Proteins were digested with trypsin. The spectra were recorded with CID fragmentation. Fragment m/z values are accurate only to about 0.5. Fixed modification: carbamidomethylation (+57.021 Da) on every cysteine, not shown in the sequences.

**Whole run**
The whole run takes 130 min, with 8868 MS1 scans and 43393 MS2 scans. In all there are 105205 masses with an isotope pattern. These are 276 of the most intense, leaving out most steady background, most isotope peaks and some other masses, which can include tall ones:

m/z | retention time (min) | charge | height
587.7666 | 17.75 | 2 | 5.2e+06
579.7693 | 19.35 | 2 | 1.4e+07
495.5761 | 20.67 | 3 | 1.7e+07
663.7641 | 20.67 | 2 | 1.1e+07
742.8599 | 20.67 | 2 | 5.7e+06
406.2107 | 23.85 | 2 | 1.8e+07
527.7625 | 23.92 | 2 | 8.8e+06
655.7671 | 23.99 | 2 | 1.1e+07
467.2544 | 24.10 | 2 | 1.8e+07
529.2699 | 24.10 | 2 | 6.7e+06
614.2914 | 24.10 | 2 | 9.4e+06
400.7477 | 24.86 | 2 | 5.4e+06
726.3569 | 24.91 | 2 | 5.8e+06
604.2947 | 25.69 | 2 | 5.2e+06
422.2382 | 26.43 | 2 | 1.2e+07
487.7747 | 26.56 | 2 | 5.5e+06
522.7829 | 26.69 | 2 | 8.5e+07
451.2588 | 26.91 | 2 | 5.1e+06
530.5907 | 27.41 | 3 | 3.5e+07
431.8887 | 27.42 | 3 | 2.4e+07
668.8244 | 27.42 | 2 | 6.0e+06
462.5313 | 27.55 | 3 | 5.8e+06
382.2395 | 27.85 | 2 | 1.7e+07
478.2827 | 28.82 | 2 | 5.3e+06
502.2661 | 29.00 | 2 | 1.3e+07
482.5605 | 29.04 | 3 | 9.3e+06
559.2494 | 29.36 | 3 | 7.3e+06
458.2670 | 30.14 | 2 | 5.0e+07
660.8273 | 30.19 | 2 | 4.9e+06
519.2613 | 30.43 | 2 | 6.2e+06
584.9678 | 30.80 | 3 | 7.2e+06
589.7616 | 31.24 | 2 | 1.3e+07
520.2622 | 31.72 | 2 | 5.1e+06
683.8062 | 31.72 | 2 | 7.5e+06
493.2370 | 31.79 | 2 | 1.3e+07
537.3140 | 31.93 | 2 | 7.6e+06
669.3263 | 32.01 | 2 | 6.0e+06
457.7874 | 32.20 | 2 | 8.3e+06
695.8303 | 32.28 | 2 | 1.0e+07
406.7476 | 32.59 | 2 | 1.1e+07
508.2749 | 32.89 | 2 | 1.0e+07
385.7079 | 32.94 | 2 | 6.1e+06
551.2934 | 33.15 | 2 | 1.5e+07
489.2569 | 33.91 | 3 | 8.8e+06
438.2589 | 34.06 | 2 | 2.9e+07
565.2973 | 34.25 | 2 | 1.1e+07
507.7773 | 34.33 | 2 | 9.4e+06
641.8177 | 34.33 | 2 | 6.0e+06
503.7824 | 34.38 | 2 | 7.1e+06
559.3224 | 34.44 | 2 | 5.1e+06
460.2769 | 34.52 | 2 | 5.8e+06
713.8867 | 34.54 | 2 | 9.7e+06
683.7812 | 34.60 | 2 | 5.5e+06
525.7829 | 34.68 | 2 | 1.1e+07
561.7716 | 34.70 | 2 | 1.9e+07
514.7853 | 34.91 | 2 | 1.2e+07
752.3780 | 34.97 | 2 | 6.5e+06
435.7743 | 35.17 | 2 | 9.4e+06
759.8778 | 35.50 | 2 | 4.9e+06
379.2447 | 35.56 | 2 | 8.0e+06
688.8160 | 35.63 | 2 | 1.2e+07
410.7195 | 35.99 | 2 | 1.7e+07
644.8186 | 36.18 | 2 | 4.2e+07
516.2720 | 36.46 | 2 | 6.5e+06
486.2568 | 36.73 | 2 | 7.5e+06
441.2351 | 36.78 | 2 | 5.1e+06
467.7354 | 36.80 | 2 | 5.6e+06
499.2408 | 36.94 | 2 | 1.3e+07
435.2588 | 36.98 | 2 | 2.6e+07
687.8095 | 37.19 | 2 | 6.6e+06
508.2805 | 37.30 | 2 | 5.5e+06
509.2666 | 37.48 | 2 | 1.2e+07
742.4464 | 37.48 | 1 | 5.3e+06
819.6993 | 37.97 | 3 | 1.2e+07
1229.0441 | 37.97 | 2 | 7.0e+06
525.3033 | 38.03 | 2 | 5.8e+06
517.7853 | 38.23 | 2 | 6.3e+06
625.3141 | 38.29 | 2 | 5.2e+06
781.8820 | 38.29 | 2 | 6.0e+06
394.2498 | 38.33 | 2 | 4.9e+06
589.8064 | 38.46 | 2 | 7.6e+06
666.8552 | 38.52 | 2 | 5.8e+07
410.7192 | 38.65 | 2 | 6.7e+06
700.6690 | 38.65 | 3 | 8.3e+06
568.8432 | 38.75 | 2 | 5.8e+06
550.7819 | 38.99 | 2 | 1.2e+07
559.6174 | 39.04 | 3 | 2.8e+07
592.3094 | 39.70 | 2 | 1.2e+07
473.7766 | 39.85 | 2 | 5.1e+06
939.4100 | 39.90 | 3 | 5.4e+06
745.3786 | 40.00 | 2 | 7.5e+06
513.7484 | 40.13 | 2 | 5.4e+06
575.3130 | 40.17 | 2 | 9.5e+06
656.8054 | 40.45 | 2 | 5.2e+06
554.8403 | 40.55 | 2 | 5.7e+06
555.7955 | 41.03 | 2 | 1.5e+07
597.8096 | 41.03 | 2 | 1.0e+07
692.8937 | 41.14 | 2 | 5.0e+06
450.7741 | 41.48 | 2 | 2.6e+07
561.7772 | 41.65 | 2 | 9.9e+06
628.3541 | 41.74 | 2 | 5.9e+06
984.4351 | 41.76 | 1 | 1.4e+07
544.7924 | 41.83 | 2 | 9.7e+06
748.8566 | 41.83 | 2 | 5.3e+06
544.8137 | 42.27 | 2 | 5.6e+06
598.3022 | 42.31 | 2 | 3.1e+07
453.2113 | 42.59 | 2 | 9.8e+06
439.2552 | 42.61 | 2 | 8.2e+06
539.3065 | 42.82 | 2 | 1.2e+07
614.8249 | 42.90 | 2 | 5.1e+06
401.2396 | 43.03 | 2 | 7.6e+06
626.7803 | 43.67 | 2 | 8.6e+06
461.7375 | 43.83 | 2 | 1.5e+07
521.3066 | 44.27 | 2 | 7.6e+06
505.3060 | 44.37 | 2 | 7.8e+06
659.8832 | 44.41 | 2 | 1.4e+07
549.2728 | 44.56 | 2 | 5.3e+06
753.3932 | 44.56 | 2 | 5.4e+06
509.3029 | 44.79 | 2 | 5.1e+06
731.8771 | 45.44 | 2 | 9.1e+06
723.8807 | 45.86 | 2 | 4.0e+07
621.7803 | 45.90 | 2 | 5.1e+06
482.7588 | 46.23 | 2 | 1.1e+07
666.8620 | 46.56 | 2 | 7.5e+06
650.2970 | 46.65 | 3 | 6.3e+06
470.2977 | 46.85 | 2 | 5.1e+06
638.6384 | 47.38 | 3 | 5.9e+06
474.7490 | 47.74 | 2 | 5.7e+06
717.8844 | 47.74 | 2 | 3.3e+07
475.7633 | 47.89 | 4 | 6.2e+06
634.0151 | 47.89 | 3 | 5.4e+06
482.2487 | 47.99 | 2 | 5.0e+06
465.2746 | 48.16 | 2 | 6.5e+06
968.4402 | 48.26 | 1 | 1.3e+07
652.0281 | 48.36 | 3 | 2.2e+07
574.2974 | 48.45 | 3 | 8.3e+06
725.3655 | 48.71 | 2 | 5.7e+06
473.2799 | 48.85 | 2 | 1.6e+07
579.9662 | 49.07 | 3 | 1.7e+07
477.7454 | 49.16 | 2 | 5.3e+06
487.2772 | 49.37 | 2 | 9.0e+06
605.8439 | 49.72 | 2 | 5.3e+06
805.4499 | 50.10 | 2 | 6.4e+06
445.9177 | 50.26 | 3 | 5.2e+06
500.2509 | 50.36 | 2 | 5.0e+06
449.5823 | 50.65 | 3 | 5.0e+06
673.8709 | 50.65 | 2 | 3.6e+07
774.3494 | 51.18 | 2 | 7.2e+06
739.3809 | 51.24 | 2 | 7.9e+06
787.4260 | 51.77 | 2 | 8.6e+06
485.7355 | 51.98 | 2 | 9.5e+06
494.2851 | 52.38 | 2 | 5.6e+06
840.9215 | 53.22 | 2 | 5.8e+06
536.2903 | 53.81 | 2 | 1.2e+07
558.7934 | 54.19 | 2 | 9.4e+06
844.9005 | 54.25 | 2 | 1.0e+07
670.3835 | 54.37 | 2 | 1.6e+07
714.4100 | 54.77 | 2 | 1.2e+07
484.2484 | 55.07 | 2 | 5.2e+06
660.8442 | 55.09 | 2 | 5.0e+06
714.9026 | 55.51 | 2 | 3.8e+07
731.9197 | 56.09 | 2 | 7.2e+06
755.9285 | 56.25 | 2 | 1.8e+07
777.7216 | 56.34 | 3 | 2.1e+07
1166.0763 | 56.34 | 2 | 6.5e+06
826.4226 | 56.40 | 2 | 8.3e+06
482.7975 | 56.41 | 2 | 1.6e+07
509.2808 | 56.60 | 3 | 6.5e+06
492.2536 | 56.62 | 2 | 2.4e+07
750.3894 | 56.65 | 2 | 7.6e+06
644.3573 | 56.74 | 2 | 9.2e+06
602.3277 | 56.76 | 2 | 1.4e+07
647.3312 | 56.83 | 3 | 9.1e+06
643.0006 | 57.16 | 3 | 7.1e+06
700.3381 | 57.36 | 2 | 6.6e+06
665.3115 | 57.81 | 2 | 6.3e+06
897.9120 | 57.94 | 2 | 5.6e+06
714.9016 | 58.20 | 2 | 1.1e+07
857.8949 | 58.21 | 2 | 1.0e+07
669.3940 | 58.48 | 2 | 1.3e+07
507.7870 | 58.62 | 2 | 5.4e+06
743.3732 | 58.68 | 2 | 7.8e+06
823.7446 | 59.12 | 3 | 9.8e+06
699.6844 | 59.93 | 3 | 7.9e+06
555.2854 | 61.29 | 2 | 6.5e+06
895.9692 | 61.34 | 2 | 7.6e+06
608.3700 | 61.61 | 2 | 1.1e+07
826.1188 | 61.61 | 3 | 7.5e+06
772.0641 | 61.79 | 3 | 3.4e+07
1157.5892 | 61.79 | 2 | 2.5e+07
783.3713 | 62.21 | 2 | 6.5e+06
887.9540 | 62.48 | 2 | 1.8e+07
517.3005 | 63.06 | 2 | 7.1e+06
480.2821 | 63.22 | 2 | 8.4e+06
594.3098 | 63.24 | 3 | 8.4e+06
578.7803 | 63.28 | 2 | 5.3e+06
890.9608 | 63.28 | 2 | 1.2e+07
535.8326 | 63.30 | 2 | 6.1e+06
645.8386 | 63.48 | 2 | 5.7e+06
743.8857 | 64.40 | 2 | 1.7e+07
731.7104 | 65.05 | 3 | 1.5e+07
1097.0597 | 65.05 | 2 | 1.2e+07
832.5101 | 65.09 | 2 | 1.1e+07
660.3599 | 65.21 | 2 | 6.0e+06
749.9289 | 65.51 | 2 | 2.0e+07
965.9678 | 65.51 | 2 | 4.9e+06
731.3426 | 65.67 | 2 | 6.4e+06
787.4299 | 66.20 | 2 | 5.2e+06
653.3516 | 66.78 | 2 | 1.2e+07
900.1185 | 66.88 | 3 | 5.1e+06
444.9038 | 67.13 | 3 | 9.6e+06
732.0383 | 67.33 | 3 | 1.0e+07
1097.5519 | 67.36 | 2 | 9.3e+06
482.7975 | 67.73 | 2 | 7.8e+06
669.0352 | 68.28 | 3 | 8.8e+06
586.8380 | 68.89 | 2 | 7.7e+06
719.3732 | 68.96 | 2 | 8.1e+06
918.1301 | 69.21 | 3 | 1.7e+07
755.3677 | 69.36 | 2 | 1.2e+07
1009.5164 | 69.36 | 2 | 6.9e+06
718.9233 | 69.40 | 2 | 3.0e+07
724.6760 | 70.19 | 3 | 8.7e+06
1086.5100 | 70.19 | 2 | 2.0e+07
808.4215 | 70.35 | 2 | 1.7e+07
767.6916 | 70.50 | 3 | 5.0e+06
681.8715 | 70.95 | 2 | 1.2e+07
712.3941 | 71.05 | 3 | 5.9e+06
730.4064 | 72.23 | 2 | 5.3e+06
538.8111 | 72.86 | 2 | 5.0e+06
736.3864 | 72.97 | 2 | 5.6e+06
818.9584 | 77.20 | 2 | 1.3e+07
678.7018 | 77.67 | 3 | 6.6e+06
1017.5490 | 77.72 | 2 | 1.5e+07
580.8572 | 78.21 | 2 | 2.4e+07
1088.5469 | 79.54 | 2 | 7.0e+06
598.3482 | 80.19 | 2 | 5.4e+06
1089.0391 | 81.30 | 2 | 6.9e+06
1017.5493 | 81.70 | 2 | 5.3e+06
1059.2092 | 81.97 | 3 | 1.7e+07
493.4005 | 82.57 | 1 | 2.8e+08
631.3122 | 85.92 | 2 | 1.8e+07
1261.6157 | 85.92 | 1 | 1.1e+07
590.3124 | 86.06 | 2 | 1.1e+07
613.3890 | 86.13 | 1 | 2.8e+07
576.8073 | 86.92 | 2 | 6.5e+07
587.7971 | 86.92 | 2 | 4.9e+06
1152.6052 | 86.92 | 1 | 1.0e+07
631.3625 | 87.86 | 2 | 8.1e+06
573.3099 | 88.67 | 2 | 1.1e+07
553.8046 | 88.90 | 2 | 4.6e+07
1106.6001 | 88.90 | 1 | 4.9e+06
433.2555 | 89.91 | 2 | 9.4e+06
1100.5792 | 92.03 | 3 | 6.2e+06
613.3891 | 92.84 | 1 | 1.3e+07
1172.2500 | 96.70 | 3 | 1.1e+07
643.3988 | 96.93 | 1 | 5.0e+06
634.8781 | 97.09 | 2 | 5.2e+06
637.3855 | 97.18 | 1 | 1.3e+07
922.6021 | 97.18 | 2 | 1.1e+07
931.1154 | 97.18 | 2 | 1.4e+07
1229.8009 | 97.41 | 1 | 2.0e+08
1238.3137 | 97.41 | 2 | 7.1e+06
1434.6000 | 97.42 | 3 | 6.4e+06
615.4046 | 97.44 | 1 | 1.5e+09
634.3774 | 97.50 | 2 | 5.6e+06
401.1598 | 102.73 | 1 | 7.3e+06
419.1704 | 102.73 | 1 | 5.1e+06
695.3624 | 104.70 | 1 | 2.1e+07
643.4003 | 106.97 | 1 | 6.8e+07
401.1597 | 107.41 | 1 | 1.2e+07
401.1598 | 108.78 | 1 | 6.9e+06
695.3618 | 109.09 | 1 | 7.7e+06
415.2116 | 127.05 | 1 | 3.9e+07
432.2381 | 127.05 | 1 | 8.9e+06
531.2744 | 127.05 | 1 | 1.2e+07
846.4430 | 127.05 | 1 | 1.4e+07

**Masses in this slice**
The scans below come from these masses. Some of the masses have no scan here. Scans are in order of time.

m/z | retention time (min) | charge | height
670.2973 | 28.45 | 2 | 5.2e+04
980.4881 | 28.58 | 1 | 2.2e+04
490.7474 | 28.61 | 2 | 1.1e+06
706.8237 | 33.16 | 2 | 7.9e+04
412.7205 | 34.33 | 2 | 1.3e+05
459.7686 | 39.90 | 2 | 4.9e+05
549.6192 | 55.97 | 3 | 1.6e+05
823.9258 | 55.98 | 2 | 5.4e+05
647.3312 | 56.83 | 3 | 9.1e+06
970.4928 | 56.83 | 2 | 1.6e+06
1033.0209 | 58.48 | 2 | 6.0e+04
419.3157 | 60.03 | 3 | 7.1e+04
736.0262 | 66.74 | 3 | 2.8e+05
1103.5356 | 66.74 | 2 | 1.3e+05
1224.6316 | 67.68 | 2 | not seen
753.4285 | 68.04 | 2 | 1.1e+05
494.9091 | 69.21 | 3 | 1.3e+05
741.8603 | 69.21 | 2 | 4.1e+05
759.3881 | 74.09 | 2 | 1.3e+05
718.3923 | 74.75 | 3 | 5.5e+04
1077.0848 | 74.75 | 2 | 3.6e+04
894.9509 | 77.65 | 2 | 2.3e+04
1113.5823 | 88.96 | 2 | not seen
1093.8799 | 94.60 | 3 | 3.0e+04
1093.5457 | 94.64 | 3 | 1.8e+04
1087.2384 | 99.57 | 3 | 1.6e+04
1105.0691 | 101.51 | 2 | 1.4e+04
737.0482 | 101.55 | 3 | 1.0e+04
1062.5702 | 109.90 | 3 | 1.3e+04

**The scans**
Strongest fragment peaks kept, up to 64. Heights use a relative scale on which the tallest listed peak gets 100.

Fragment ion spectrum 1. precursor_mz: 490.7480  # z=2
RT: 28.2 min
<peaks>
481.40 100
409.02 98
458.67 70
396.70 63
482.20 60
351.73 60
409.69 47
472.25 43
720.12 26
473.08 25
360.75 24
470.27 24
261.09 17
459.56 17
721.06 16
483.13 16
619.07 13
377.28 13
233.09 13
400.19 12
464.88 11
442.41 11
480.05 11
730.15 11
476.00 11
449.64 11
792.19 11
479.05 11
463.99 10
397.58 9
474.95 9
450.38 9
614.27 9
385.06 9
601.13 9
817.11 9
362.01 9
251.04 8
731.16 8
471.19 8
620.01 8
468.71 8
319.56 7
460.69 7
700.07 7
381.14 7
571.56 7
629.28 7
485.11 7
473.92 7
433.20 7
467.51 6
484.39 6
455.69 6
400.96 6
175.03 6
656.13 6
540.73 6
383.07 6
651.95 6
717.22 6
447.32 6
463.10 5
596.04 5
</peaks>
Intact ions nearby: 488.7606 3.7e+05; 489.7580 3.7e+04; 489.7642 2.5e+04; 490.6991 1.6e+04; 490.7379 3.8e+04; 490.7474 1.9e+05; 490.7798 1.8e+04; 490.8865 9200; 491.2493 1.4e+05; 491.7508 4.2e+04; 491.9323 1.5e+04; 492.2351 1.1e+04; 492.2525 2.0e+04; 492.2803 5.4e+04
Matches:
  YPTM[Oxidation]SPLR 99%
Annotation: 175.03 (y1), 233.09 (a2), 261.09 (b2), 360.75 (y6^2), 362.01 (b3), 385.06 (y3), 409.02 (y7^2), 472.25 (y4), 481.40 (parent-H2O^2), 596.04 (b5), 601.13 (y5-H2O), 619.07 (y5), 720.12 (y6), 817.11 (y7)

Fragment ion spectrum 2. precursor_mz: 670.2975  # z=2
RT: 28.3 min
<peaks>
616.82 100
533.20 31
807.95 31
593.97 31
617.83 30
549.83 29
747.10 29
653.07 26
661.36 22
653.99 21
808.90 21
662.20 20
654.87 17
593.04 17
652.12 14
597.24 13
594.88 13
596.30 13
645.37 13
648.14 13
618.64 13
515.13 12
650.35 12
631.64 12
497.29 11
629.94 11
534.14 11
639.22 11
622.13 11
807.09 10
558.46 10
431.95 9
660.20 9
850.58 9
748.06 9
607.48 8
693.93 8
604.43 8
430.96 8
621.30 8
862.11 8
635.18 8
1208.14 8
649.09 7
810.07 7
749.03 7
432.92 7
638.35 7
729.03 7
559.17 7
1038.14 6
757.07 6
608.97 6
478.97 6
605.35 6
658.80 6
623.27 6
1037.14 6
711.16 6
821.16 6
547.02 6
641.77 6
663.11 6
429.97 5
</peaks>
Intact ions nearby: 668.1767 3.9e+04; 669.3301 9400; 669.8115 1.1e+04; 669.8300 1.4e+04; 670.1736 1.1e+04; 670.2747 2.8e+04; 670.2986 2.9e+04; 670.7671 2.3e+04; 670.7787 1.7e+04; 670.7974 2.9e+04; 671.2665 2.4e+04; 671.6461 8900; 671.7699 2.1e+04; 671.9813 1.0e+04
Matches:
  MADNDSLDQFLA 25%
Annotation: 431.95 (b4), 547.02 (b5), 661.36 (parent-H2O^2), 747.10 (b7), 748.06 (b7 M+1)

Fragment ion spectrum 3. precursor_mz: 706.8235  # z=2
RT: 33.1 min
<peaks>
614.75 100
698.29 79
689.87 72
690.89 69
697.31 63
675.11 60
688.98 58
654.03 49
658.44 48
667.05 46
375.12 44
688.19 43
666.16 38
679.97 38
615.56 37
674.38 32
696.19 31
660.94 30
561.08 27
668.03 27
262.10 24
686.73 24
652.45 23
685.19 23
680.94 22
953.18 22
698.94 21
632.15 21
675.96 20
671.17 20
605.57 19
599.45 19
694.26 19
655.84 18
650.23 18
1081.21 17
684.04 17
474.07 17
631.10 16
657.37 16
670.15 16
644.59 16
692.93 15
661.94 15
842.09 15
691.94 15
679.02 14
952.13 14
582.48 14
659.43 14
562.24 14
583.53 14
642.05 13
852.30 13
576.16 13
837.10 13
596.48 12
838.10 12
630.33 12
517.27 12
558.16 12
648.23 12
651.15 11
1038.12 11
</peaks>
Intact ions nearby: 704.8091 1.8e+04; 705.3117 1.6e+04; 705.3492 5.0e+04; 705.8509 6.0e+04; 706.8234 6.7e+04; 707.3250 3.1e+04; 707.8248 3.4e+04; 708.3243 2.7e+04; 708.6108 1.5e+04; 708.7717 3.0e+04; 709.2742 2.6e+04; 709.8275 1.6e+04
Matches:
  LAM[Oxidation]EDM[Oxidation]ESVLSR 99%
Annotation: 262.10 (y2), 375.12 (y3), 474.07 (y4), 558.16 (b5-H2O), 561.08 (y5), 562.24 (y5 M+1), 576.16 (b5), 614.75 (y10^2), 650.23 (y11^2), 852.30 (b7), 1081.21 (y9)

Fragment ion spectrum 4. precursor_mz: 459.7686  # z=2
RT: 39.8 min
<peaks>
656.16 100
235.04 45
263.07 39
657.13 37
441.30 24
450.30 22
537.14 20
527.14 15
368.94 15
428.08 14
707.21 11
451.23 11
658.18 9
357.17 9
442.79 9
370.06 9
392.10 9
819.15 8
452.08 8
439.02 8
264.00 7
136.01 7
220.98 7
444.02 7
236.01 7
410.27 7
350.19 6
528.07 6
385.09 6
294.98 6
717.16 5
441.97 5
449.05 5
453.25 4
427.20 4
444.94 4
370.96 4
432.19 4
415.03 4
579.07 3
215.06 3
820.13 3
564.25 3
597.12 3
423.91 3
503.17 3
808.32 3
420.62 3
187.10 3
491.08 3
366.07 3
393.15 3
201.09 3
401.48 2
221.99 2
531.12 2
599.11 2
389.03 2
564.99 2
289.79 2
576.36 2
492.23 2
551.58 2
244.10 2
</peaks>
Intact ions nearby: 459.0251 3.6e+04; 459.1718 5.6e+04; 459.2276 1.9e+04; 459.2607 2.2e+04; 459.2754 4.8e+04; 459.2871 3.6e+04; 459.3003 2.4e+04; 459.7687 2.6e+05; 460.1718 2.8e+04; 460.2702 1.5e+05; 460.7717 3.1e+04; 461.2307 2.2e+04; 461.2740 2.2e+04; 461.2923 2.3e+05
Matches:
  VYEVPALK 30%
Annotation: 136.01 (imm Y), 235.04 (a2), 263.07 (b2), 392.10 (b3), 393.15 (b3 M+1), 428.08 (y4), 491.08 (b4), 527.14 (y5), 528.07 (y5 M+1), 656.16 (y6), 657.13 (y6 M+1), 819.15 (y7), 820.13 (y7 M+1)

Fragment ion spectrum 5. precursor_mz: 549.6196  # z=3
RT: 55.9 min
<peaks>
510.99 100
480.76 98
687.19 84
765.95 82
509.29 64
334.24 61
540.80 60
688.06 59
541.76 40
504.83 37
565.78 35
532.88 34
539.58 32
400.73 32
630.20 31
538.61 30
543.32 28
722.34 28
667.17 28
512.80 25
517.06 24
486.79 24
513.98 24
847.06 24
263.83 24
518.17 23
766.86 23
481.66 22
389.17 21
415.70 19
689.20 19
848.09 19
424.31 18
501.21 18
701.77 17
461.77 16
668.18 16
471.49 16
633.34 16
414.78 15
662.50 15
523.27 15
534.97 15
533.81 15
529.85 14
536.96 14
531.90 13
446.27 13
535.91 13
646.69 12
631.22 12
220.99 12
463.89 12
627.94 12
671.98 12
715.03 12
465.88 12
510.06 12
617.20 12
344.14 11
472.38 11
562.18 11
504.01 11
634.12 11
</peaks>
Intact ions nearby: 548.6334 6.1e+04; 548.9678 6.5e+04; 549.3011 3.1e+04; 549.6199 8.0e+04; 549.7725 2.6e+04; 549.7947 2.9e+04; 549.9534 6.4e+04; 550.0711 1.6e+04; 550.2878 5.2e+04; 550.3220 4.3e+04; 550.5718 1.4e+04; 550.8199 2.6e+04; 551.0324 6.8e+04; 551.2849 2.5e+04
Matches:
  QEM[Oxidation]ELSLIGLQNAGK 90%
Annotation: 344.14 (y7^2), 389.17 (y4), 400.73 (y8^2), 424.31 (b7^2), 480.76 (b8^2), 509.29 (b9^2), 517.06 (y5), 565.78 (b10^2), 630.20 (y6), 631.22 (y6 M+1), 687.19 (y7), 722.34 (b13^2)

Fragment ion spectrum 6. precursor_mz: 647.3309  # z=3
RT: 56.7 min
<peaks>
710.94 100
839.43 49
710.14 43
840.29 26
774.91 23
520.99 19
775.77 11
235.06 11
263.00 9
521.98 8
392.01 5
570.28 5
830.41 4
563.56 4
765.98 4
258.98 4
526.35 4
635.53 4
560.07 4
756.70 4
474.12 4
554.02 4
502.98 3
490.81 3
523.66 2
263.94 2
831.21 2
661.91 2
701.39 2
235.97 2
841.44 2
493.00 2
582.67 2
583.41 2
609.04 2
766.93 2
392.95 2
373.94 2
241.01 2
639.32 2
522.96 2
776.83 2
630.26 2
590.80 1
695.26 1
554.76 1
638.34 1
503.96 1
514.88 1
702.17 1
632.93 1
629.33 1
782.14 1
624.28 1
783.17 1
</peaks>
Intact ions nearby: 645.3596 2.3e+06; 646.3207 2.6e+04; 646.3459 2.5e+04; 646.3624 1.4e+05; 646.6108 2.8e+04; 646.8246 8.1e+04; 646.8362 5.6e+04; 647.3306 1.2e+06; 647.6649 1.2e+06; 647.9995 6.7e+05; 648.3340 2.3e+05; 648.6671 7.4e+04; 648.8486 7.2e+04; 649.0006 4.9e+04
Matches:
  DFEEPGTLAPTGLHLGGTK 99%
Annotation: 235.06 (a2), 263.00 (b2), 392.01 (b3), 392.95 (b3 M+1), 490.81 (y10^2), 502.98 (b4-H2O), 503.96 (b4-H2O M+1), 520.99 (b4), 521.98 (b4 M+1), 526.35 (y11^2), 661.91 (y14^2), 710.14 (y15^2), 774.91 (y16^2), 839.43 (y17^2)

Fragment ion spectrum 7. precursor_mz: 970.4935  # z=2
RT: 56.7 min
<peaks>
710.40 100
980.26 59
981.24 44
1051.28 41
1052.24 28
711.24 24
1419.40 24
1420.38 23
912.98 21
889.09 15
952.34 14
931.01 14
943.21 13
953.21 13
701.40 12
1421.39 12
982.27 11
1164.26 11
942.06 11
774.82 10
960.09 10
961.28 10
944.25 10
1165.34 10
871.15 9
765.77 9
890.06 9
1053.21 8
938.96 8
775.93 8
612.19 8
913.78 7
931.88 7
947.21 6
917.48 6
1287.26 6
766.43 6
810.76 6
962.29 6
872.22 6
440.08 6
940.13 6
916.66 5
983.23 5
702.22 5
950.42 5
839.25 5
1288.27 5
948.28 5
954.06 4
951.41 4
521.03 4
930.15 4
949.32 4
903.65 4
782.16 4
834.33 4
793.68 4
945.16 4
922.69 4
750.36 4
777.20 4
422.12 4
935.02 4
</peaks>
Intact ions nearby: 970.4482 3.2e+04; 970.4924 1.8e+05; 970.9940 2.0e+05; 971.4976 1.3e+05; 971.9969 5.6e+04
The same neutral mass as scan 6, at another charge and at about the same time. The peaks in common include scan 6's b4, y15^2, y16^2 and y17^2.
Matches:
  DFEEPGTLAPTGLHLGGTK 99%
Annotation: 521.03 (b4), 612.19 (y6), 710.40 (y15^2), 765.77 (y16-H2O^2), 774.82 (y16^2), 782.16 (y8), 839.25 (y17^2), 871.15 (b8-H2O), 872.22 (b8-H2O M+1), 889.09 (b8), 890.06 (b8 M+1), 912.98 (y18^2), 942.06 (b9-H2O), 960.09 (b9), 980.26 (y10), 981.24 (y10 M+1), 1051.28 (y11), 1052.24 (y11 M+1), 1164.26 (y12), 1165.34 (y12 M+1), 1419.40 (y15), 1420.38 (y15 M+1)

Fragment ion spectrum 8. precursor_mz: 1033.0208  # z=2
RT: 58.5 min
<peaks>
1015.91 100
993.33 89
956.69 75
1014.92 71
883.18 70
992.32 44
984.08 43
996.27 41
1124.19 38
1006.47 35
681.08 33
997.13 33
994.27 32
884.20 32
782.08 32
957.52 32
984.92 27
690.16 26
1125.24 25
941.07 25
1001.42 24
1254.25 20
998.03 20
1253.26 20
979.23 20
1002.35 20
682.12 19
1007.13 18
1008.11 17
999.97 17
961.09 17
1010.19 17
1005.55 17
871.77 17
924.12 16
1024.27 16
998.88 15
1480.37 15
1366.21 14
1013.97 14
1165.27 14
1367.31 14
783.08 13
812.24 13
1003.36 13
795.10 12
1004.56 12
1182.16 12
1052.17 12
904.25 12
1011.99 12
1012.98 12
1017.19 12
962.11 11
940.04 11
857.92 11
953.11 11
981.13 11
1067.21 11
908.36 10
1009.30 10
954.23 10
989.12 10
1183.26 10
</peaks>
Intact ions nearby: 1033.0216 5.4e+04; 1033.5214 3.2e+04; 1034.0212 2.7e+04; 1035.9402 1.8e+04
Matches:
  ANLTNANLEGALTTGNTSFR 99%
Annotation: 681.08 (y6), 782.08 (y7), 783.08 (y7 M+1), 795.10 (b8-NH3), 812.24 (b8), 883.18 (y8), 884.20 (y8 M+1), 924.12 (b9-NH3), 941.07 (b9), 979.23 (y9-NH3), 981.13 (b10-NH3), 996.27 (y9), 997.13 (y9 M+1), 1052.17 (b11-NH3), 1067.21 (y10), 1124.19 (y11), 1125.24 (y11 M+1), 1165.27 (b12-NH3), 1182.16 (b12), 1183.26 (b12 M+1), 1253.26 (y12), 1480.37 (y14)

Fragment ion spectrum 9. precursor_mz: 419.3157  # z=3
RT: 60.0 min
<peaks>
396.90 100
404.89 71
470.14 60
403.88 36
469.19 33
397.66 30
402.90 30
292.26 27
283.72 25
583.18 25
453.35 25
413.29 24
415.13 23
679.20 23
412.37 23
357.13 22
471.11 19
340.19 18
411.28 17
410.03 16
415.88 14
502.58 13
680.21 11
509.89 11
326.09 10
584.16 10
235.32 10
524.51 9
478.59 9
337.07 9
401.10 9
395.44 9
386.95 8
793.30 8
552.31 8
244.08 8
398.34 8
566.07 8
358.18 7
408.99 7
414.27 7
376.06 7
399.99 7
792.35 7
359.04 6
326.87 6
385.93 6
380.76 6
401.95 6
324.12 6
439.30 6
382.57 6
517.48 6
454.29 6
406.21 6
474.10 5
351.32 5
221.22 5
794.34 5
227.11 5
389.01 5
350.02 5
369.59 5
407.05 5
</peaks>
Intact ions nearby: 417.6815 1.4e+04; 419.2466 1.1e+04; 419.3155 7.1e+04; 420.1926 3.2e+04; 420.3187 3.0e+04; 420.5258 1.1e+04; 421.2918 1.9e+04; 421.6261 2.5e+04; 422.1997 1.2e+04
Matches: unassigned

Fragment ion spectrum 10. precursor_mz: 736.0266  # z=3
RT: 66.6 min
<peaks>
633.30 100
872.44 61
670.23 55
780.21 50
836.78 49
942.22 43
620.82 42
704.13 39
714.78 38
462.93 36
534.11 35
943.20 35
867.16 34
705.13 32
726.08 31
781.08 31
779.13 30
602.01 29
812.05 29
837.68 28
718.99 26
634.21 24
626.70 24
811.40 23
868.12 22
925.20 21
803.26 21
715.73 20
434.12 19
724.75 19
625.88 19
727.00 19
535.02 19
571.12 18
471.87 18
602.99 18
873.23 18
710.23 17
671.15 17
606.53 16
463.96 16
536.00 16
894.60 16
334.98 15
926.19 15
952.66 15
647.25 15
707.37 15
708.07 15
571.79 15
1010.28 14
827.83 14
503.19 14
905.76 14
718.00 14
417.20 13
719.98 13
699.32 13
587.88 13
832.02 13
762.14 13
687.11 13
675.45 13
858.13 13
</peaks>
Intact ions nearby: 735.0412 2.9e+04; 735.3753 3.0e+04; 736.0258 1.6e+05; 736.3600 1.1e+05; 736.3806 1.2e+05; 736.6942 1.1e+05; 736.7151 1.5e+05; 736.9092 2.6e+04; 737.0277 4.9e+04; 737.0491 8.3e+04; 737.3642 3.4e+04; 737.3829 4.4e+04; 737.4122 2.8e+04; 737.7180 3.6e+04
Matches:
  FIASSYGTGENIVYGLAQCR 90%
Annotation: 334.98 (y2), 462.93 (y3), 534.11 (y4), 620.82 (b12^2), 647.25 (y5), 670.23 (b13^2), 704.13 (y6), 708.07 (b7-H2O), 726.08 (b7), 727.00 (b7 M+1), 780.21 (b15^2), 836.78 (b16^2), 867.16 (y7), 868.12 (y7 M+1), 872.44 (b17^2), 894.60 (y16^2)

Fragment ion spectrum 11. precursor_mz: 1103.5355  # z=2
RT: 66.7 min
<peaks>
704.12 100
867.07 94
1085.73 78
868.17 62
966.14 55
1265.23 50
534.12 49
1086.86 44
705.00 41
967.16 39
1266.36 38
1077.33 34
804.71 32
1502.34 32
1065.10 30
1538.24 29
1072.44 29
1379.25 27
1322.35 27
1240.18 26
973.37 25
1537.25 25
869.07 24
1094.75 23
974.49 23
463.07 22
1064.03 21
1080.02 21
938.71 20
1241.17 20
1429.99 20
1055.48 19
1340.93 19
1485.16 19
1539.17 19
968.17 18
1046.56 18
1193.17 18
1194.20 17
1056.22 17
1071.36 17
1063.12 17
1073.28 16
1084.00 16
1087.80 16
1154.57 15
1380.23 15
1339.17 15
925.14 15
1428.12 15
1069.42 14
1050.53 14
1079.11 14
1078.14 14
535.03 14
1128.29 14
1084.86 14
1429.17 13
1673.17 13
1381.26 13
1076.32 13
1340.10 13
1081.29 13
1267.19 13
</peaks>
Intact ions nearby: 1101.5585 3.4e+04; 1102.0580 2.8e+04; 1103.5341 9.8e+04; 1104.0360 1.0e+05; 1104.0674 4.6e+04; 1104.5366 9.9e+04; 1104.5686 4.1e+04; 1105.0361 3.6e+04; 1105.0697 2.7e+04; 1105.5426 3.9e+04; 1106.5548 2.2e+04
Same neutral mass as scan 10, in a different charge state and at about the same time. The peaks in common include scan 10's y3, y4, y6 and y7.
Matches:
  FIASSYGTGENIVYGLAQCR 99%
Annotation: 463.07 (y3), 534.12 (y4), 535.03 (y4 M+1), 704.12 (y6), 705.00 (y6 M+1), 867.07 (y7), 868.17 (y7 M+1), 966.14 (y8), 967.16 (y8 M+1), 973.37 (y18^2), 1079.11 (y9), 1193.17 (y10), 1194.20 (y10 M+1), 1240.18 (b12), 1241.17 (b12 M+1), 1322.35 (y11), 1339.17 (b13), 1340.10 (b13 M+1), 1379.25 (y12), 1380.23 (y12 M+1), 1502.34 (b14), 1537.25 (y14), 1538.24 (y14 M+1)

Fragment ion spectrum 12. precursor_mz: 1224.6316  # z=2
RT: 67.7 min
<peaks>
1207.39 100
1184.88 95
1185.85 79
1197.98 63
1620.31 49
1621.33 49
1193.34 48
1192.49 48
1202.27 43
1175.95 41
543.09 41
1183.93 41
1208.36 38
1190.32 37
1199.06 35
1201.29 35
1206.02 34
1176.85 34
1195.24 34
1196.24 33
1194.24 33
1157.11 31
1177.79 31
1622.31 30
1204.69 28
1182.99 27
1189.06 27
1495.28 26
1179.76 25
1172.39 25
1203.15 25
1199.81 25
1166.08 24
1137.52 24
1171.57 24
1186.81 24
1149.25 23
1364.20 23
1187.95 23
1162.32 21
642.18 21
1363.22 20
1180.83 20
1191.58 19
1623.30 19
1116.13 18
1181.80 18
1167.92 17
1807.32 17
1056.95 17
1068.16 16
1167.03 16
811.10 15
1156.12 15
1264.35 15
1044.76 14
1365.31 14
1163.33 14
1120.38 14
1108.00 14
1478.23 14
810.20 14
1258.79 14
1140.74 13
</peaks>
Matches:
  TALVDAASVGSLM[Oxidation]TTTEAAVVEAPK 60%
Annotation: 543.09 (y5), 642.18 (y6 or b7), 811.10 (y16^2)

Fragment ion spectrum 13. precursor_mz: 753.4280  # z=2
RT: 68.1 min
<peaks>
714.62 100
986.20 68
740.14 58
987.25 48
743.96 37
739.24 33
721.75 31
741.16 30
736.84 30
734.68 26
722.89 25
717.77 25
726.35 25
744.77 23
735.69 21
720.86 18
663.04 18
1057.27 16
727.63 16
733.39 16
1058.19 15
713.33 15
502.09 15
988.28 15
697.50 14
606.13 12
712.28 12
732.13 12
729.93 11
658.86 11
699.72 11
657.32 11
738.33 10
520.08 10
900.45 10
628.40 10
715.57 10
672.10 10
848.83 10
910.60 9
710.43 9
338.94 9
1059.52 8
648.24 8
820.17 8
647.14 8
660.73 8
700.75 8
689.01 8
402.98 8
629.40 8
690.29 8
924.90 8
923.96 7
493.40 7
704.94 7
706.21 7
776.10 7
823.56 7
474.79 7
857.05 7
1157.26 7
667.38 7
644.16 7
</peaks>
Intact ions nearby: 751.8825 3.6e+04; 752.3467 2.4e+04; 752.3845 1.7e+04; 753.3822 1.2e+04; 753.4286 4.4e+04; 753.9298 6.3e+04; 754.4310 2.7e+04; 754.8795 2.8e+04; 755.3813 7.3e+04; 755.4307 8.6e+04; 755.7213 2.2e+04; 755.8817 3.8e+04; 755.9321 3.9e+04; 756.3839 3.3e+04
Matches:
  YSVVAPIIGVQGFR 99%
Annotation: 493.40 (y9^2), 502.09 (b5-H2O), 520.08 (b5), 606.13 (y5), 628.40 (y12^2), 663.04 (y6), 712.28 (b7-H2O), 743.96 (parent-H2O^2), 776.10 (y7), 900.45 (b9), 986.20 (y9), 987.25 (y9 M+1), 1057.27 (y10)

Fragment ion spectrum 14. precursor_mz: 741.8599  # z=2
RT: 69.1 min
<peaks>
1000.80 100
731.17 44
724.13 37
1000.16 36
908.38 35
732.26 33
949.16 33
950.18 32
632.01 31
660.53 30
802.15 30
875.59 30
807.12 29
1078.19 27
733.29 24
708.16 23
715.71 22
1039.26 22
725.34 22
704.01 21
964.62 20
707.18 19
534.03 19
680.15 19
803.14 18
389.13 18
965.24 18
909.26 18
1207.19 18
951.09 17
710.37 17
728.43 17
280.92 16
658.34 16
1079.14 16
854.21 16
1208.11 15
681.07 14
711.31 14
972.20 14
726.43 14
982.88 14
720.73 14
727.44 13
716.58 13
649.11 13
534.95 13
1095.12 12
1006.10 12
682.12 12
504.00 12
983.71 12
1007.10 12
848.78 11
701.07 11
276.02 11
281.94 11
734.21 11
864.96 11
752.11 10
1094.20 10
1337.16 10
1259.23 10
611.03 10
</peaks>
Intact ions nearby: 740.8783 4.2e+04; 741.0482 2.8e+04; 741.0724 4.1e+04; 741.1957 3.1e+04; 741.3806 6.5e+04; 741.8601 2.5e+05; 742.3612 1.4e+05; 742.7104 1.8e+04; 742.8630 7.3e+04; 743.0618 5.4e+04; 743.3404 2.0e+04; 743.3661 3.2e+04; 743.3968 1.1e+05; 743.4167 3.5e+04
Matches:
  ADAFEFADQVLEK 99%
Annotation: 276.02 (y2), 389.13 (y3), 534.03 (b5), 724.13 (a7), 731.17 (y6), 752.11 (b7), 802.15 (y7), 803.14 (y7 M+1), 949.16 (y8), 1078.19 (y9), 1079.14 (y9 M+1), 1094.20 (b10)

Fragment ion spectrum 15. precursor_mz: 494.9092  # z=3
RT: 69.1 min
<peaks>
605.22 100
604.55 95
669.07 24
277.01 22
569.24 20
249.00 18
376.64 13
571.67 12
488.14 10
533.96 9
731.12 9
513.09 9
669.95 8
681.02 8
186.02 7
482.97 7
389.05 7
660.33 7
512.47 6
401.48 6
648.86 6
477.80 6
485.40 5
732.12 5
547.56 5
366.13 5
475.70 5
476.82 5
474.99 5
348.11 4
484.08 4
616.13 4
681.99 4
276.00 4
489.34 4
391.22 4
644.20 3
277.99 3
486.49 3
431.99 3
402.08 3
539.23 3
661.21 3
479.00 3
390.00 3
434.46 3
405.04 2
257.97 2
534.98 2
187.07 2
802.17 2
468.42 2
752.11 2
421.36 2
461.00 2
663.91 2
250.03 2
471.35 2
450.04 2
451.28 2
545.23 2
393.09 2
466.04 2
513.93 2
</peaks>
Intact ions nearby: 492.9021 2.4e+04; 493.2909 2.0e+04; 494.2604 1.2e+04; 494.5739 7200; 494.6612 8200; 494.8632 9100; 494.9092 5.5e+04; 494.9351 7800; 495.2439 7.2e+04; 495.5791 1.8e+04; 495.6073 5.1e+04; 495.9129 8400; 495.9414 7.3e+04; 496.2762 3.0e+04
Same neutral mass as scan 14, at another charge and at about the same time. Shared peaks include scan 14's b5, b7, y2, y3, y6 and y7.
Matches:
  ADAFEFADQVLEK 99%
Annotation: 276.00 (y2), 376.64 (b7^2), 389.05 (y3), 390.00 (y3 M+1), 401.48 (y7^2), 405.04 (b4), 474.99 (y8^2), 488.14 (y4), 489.34 (y4 M+1), 533.96 (b5), 534.98 (b5 M+1), 547.56 (b10^2), 604.55 (b11^2), 616.13 (y5), 669.07 (b12^2), 681.02 (b6), 681.99 (b6 M+1), 731.12 (y6), 732.12 (y6 M+1), 752.11 (b7), 802.17 (y7)

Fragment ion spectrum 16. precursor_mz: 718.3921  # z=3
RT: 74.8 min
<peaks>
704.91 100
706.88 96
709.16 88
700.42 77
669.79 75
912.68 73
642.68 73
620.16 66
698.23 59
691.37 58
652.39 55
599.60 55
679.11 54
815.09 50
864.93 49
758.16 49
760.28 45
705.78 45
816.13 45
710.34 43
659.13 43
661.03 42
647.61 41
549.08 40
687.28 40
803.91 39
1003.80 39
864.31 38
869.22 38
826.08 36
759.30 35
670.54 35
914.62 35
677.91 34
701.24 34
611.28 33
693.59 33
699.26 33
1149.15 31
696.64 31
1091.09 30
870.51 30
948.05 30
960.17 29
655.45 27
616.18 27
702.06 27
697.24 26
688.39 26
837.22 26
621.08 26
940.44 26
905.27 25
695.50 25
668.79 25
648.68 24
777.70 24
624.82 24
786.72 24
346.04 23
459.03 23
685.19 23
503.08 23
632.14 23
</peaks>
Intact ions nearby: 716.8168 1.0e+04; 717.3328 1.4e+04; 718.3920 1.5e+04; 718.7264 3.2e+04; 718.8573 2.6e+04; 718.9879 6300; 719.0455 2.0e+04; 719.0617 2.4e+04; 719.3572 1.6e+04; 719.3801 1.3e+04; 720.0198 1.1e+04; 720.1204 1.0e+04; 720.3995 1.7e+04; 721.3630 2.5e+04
Matches:
  QVVVPFAQPDSAVGAALEGAVK 99%
Annotation: 503.08 (y5), 616.18 (y6), 620.16 (b12^2), 642.68 (y14^2), 669.79 (b13^2), 687.28 (y7), 698.23 (b14^2), 706.88 (y15^2), 758.16 (y8), 815.09 (y9), 826.08 (b17^2), 864.31 (y18^2), 869.22 (b8), 1003.80 (b21^2)

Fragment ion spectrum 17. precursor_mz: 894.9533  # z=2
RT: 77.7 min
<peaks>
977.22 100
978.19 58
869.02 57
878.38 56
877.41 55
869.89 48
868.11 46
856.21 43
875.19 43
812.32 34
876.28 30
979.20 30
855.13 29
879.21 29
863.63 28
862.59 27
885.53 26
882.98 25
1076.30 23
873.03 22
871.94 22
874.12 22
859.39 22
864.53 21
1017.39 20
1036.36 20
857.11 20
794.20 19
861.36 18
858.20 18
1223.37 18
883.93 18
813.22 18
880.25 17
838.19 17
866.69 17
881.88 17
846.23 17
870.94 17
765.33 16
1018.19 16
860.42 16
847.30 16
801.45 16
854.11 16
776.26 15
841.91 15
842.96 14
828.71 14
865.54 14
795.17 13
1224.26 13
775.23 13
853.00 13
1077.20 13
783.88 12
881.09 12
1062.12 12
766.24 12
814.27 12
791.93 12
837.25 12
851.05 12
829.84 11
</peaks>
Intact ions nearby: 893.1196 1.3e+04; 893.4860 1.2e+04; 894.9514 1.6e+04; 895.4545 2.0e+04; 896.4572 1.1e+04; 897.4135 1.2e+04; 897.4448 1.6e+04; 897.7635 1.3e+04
Matches:
  FPSSFFVPDYISQVR 45%
Annotation: 765.33 (y6), 794.20 (b7-H2O), 812.32 (b7), 813.22 (b7 M+1), 977.22 (y8), 978.19 (y8 M+1), 1076.30 (y9), 1077.20 (y9 M+1), 1223.37 (y10), 1224.26 (y10 M+1)

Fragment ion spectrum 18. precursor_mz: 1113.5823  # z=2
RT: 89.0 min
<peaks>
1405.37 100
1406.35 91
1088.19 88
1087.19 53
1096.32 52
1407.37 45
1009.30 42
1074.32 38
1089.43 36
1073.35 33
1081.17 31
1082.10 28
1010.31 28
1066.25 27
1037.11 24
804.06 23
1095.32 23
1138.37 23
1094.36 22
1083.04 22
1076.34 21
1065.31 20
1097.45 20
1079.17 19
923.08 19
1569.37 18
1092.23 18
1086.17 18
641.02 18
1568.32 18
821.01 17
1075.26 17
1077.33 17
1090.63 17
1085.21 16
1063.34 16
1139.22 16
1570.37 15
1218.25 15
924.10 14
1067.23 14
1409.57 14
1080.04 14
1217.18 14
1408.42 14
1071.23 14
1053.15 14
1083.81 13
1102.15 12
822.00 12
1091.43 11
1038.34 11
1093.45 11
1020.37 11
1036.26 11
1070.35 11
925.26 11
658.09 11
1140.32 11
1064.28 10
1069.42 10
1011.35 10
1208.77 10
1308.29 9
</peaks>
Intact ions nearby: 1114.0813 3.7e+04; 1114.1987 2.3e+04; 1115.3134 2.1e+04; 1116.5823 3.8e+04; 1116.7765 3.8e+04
Matches:
  QSIAEEYPGLEPVLDDLLPK 90%
Annotation: 641.02 (b6-NH3), 658.09 (b6), 804.06 (b7-NH3), 821.01 (b7), 822.00 (b7 M+1), 1009.30 (y9), 1010.31 (y9 M+1), 1070.35 (b10-H2O), 1071.23 (b10-NH3), 1088.19 (b10), 1138.37 (y10), 1139.22 (y10 M+1), 1217.18 (b11), 1308.29 (y12), 1405.37 (y13), 1406.35 (y13 M+1)

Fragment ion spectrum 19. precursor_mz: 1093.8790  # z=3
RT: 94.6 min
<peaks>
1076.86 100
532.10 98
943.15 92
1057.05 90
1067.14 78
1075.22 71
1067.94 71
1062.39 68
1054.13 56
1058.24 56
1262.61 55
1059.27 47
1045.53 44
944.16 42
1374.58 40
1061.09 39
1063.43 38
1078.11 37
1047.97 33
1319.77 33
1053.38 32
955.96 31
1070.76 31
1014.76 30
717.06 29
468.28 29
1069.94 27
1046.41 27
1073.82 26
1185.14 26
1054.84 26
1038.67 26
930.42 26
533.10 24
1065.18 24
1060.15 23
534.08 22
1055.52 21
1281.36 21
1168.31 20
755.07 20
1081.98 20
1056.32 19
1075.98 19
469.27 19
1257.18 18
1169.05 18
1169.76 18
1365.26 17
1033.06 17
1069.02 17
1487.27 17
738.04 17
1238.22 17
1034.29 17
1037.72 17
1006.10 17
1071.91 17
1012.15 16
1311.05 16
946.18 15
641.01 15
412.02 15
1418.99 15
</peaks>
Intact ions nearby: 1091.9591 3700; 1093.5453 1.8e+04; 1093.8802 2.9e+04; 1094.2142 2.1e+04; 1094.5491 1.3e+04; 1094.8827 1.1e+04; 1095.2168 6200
Matches:
  SNAPGTLNPELYLQFLTSFQNPEGQPM[Oxidation]LR picked at isotope +1 85%
Annotation: 532.10 (y4), 533.10 (y4 M+1), 641.01 (b7), 717.06 (y6), 738.04 (b8-NH3), 755.07 (b8), 930.42 (b17^2), 943.15 (y8), 944.16 (y8 M+1), 1047.97 (b19^2), 1057.05 (y9), 1058.24 (y9 M+1), 1168.31 (b21^2 or y10-NH3), 1185.14 (y10), 1257.18 (b12), 1262.61 (y21^2), 1281.36 (b23^2), 1319.77 (y22^2), 1374.58 (b25^2)

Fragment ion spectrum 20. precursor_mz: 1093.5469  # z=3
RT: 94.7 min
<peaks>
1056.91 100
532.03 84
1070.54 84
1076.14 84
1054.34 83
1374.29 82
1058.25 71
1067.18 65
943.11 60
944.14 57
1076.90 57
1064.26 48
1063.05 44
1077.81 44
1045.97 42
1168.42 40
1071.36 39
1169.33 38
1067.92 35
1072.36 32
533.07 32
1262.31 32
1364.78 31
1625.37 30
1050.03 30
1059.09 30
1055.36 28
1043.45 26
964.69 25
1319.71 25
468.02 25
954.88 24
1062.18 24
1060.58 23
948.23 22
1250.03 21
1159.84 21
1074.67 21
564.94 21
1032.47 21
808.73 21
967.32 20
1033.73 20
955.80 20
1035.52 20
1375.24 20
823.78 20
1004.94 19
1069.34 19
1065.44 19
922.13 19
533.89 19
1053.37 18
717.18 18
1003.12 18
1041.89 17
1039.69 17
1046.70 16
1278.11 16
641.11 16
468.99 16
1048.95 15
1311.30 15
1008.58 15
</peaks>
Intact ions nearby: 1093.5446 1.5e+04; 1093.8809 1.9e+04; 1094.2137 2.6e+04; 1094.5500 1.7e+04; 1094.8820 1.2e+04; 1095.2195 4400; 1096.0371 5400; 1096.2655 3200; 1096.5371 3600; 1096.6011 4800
Matches:
  SNAPGTLNPELYLQFLTSFQNPEGQPM[Oxidation]LR 40%
Annotation: 532.03 (y4), 533.07 (y4 M+1), 717.18 (y6), 823.78 (b15^2), 954.88 (y16^2), 1159.84 (b21-H2O^2), 1168.42 (b21^2), 1319.71 (y22^2), 1374.29 (b25^2)

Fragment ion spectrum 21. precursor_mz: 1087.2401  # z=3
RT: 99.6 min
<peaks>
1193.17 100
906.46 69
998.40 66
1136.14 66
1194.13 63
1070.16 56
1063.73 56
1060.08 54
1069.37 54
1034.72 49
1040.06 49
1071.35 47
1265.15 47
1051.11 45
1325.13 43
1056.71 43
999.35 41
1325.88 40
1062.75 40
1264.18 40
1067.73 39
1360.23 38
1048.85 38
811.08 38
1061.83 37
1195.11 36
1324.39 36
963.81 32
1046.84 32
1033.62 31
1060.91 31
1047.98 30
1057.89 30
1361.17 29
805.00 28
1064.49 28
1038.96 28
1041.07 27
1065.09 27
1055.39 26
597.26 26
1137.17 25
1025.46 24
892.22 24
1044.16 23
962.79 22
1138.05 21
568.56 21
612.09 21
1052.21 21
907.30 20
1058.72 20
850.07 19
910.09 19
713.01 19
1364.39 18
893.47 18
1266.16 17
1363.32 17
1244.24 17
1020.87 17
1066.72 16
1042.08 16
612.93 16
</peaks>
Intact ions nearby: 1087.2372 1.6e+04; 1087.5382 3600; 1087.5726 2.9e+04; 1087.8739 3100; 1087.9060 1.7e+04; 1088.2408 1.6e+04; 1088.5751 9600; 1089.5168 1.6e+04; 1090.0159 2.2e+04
Matches:
  GSIGIIAPM[Oxidation]AIGFIVGANILAAGPFSGGSM[Oxidation]NPAR 90%
Annotation: 568.56 (y11^2), 597.26 (y12^2), 612.09 (b7), 805.00 (y8), 850.07 (b18^2), 892.22 (y9), 906.46 (b19^2), 962.79 (b20^2), 998.40 (b21^2), 1033.62 (b22^2), 1062.75 (b23^2), 1136.14 (y11), 1137.17 (y11 M+1), 1193.17 (y12), 1194.13 (y12 M+1), 1244.24 (b13), 1264.18 (y13), 1324.39 (y27^2), 1360.23 (y28^2)

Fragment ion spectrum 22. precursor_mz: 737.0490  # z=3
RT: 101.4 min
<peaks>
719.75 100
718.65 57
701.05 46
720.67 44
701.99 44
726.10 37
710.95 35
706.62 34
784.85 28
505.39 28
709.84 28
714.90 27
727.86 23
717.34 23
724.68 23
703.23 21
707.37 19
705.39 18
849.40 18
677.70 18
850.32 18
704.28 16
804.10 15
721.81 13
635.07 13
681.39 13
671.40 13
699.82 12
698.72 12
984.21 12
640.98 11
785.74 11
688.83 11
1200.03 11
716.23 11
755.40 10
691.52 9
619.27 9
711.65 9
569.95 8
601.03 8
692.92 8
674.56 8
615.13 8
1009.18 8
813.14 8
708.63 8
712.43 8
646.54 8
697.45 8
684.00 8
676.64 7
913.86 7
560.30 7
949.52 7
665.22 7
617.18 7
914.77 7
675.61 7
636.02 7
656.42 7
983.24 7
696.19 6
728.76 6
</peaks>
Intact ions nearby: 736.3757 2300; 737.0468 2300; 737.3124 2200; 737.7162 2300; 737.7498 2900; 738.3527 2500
Matches:
  [Gln->pyro-Glu]-QSIAEEYPGLEPVLDDLLPK 90%
Annotation: 505.39 (y9^2), 569.95 (y10^2), 601.03 (b11^2), 755.40 (b14^2), 784.85 (y14^2), 804.10 (b15-H2O^2 or b7), 813.14 (b15^2), 849.40 (y15^2), 913.86 (y16^2), 949.52 (y17^2)

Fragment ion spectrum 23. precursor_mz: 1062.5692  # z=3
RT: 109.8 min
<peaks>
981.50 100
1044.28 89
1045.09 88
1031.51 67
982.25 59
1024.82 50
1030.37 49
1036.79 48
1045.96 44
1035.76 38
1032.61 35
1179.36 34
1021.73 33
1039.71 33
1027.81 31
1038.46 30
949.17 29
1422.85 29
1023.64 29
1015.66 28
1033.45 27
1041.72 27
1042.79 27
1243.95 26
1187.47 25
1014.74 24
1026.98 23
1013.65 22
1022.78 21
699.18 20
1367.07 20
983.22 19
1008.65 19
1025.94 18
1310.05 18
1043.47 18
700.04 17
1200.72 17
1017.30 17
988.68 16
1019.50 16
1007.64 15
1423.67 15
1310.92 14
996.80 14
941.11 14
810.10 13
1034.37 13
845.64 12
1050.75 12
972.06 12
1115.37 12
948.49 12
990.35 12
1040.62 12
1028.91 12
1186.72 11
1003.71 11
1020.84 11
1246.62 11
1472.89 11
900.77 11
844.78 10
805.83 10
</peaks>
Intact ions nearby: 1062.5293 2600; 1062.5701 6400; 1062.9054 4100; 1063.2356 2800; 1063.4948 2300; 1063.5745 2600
Matches: no confident match

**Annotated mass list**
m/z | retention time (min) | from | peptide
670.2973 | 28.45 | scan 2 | MADNDSLDQFLA (only a guess)
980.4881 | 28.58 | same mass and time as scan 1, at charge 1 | YPTM[Oxidation]SPLR
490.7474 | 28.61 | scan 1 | YPTM[Oxidation]SPLR
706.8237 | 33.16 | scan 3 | LAM[Oxidation]EDM[Oxidation]ESVLSR
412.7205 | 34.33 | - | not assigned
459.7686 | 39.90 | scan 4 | VYEVPALK (only a guess)
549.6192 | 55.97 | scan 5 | QEM[Oxidation]ELSLIGLQNAGK
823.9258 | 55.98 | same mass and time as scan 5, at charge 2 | QEM[Oxidation]ELSLIGLQNAGK
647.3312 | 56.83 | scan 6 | DFEEPGTLAPTGLHLGGTK
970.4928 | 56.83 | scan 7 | DFEEPGTLAPTGLHLGGTK
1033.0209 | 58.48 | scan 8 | ANLTNANLEGALTTGNTSFR
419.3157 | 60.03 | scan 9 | not assigned
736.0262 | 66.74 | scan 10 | FIASSYGTGENIVYGLAQCR
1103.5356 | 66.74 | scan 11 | FIASSYGTGENIVYGLAQCR
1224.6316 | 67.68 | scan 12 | TALVDAASVGSLM[Oxidation]TTTEAAVVEAPK (uncertain)
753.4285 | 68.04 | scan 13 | YSVVAPIIGVQGFR
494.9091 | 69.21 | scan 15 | ADAFEFADQVLEK
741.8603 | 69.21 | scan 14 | ADAFEFADQVLEK
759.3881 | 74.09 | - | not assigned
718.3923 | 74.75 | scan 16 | QVVVPFAQPDSAVGAALEGAVK
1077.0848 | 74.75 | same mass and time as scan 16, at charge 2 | QVVVPFAQPDSAVGAALEGAVK
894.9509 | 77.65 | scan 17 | FPSSFFVPDYISQVR (only a guess)
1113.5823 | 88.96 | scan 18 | QSIAEEYPGLEPVLDDLLPK
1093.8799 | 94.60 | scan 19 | SNAPGTLNPELYLQFLTSFQNPEGQPM[Oxidation]LR picked at isotope +1
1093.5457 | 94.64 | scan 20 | SNAPGTLNPELYLQFLTSFQNPEGQPM[Oxidation]LR (only a guess)
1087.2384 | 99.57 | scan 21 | GSIGIIAPM[Oxidation]AIGFIVGANILAAGPFSGGSM[Oxidation]NPAR
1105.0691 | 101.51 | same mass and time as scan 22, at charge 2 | [Gln->pyro-Glu]-QSIAEEYPGLEPVLDDLLPK
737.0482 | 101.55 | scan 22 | [Gln->pyro-Glu]-QSIAEEYPGLEPVLDDLLPK
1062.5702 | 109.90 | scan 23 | not assigned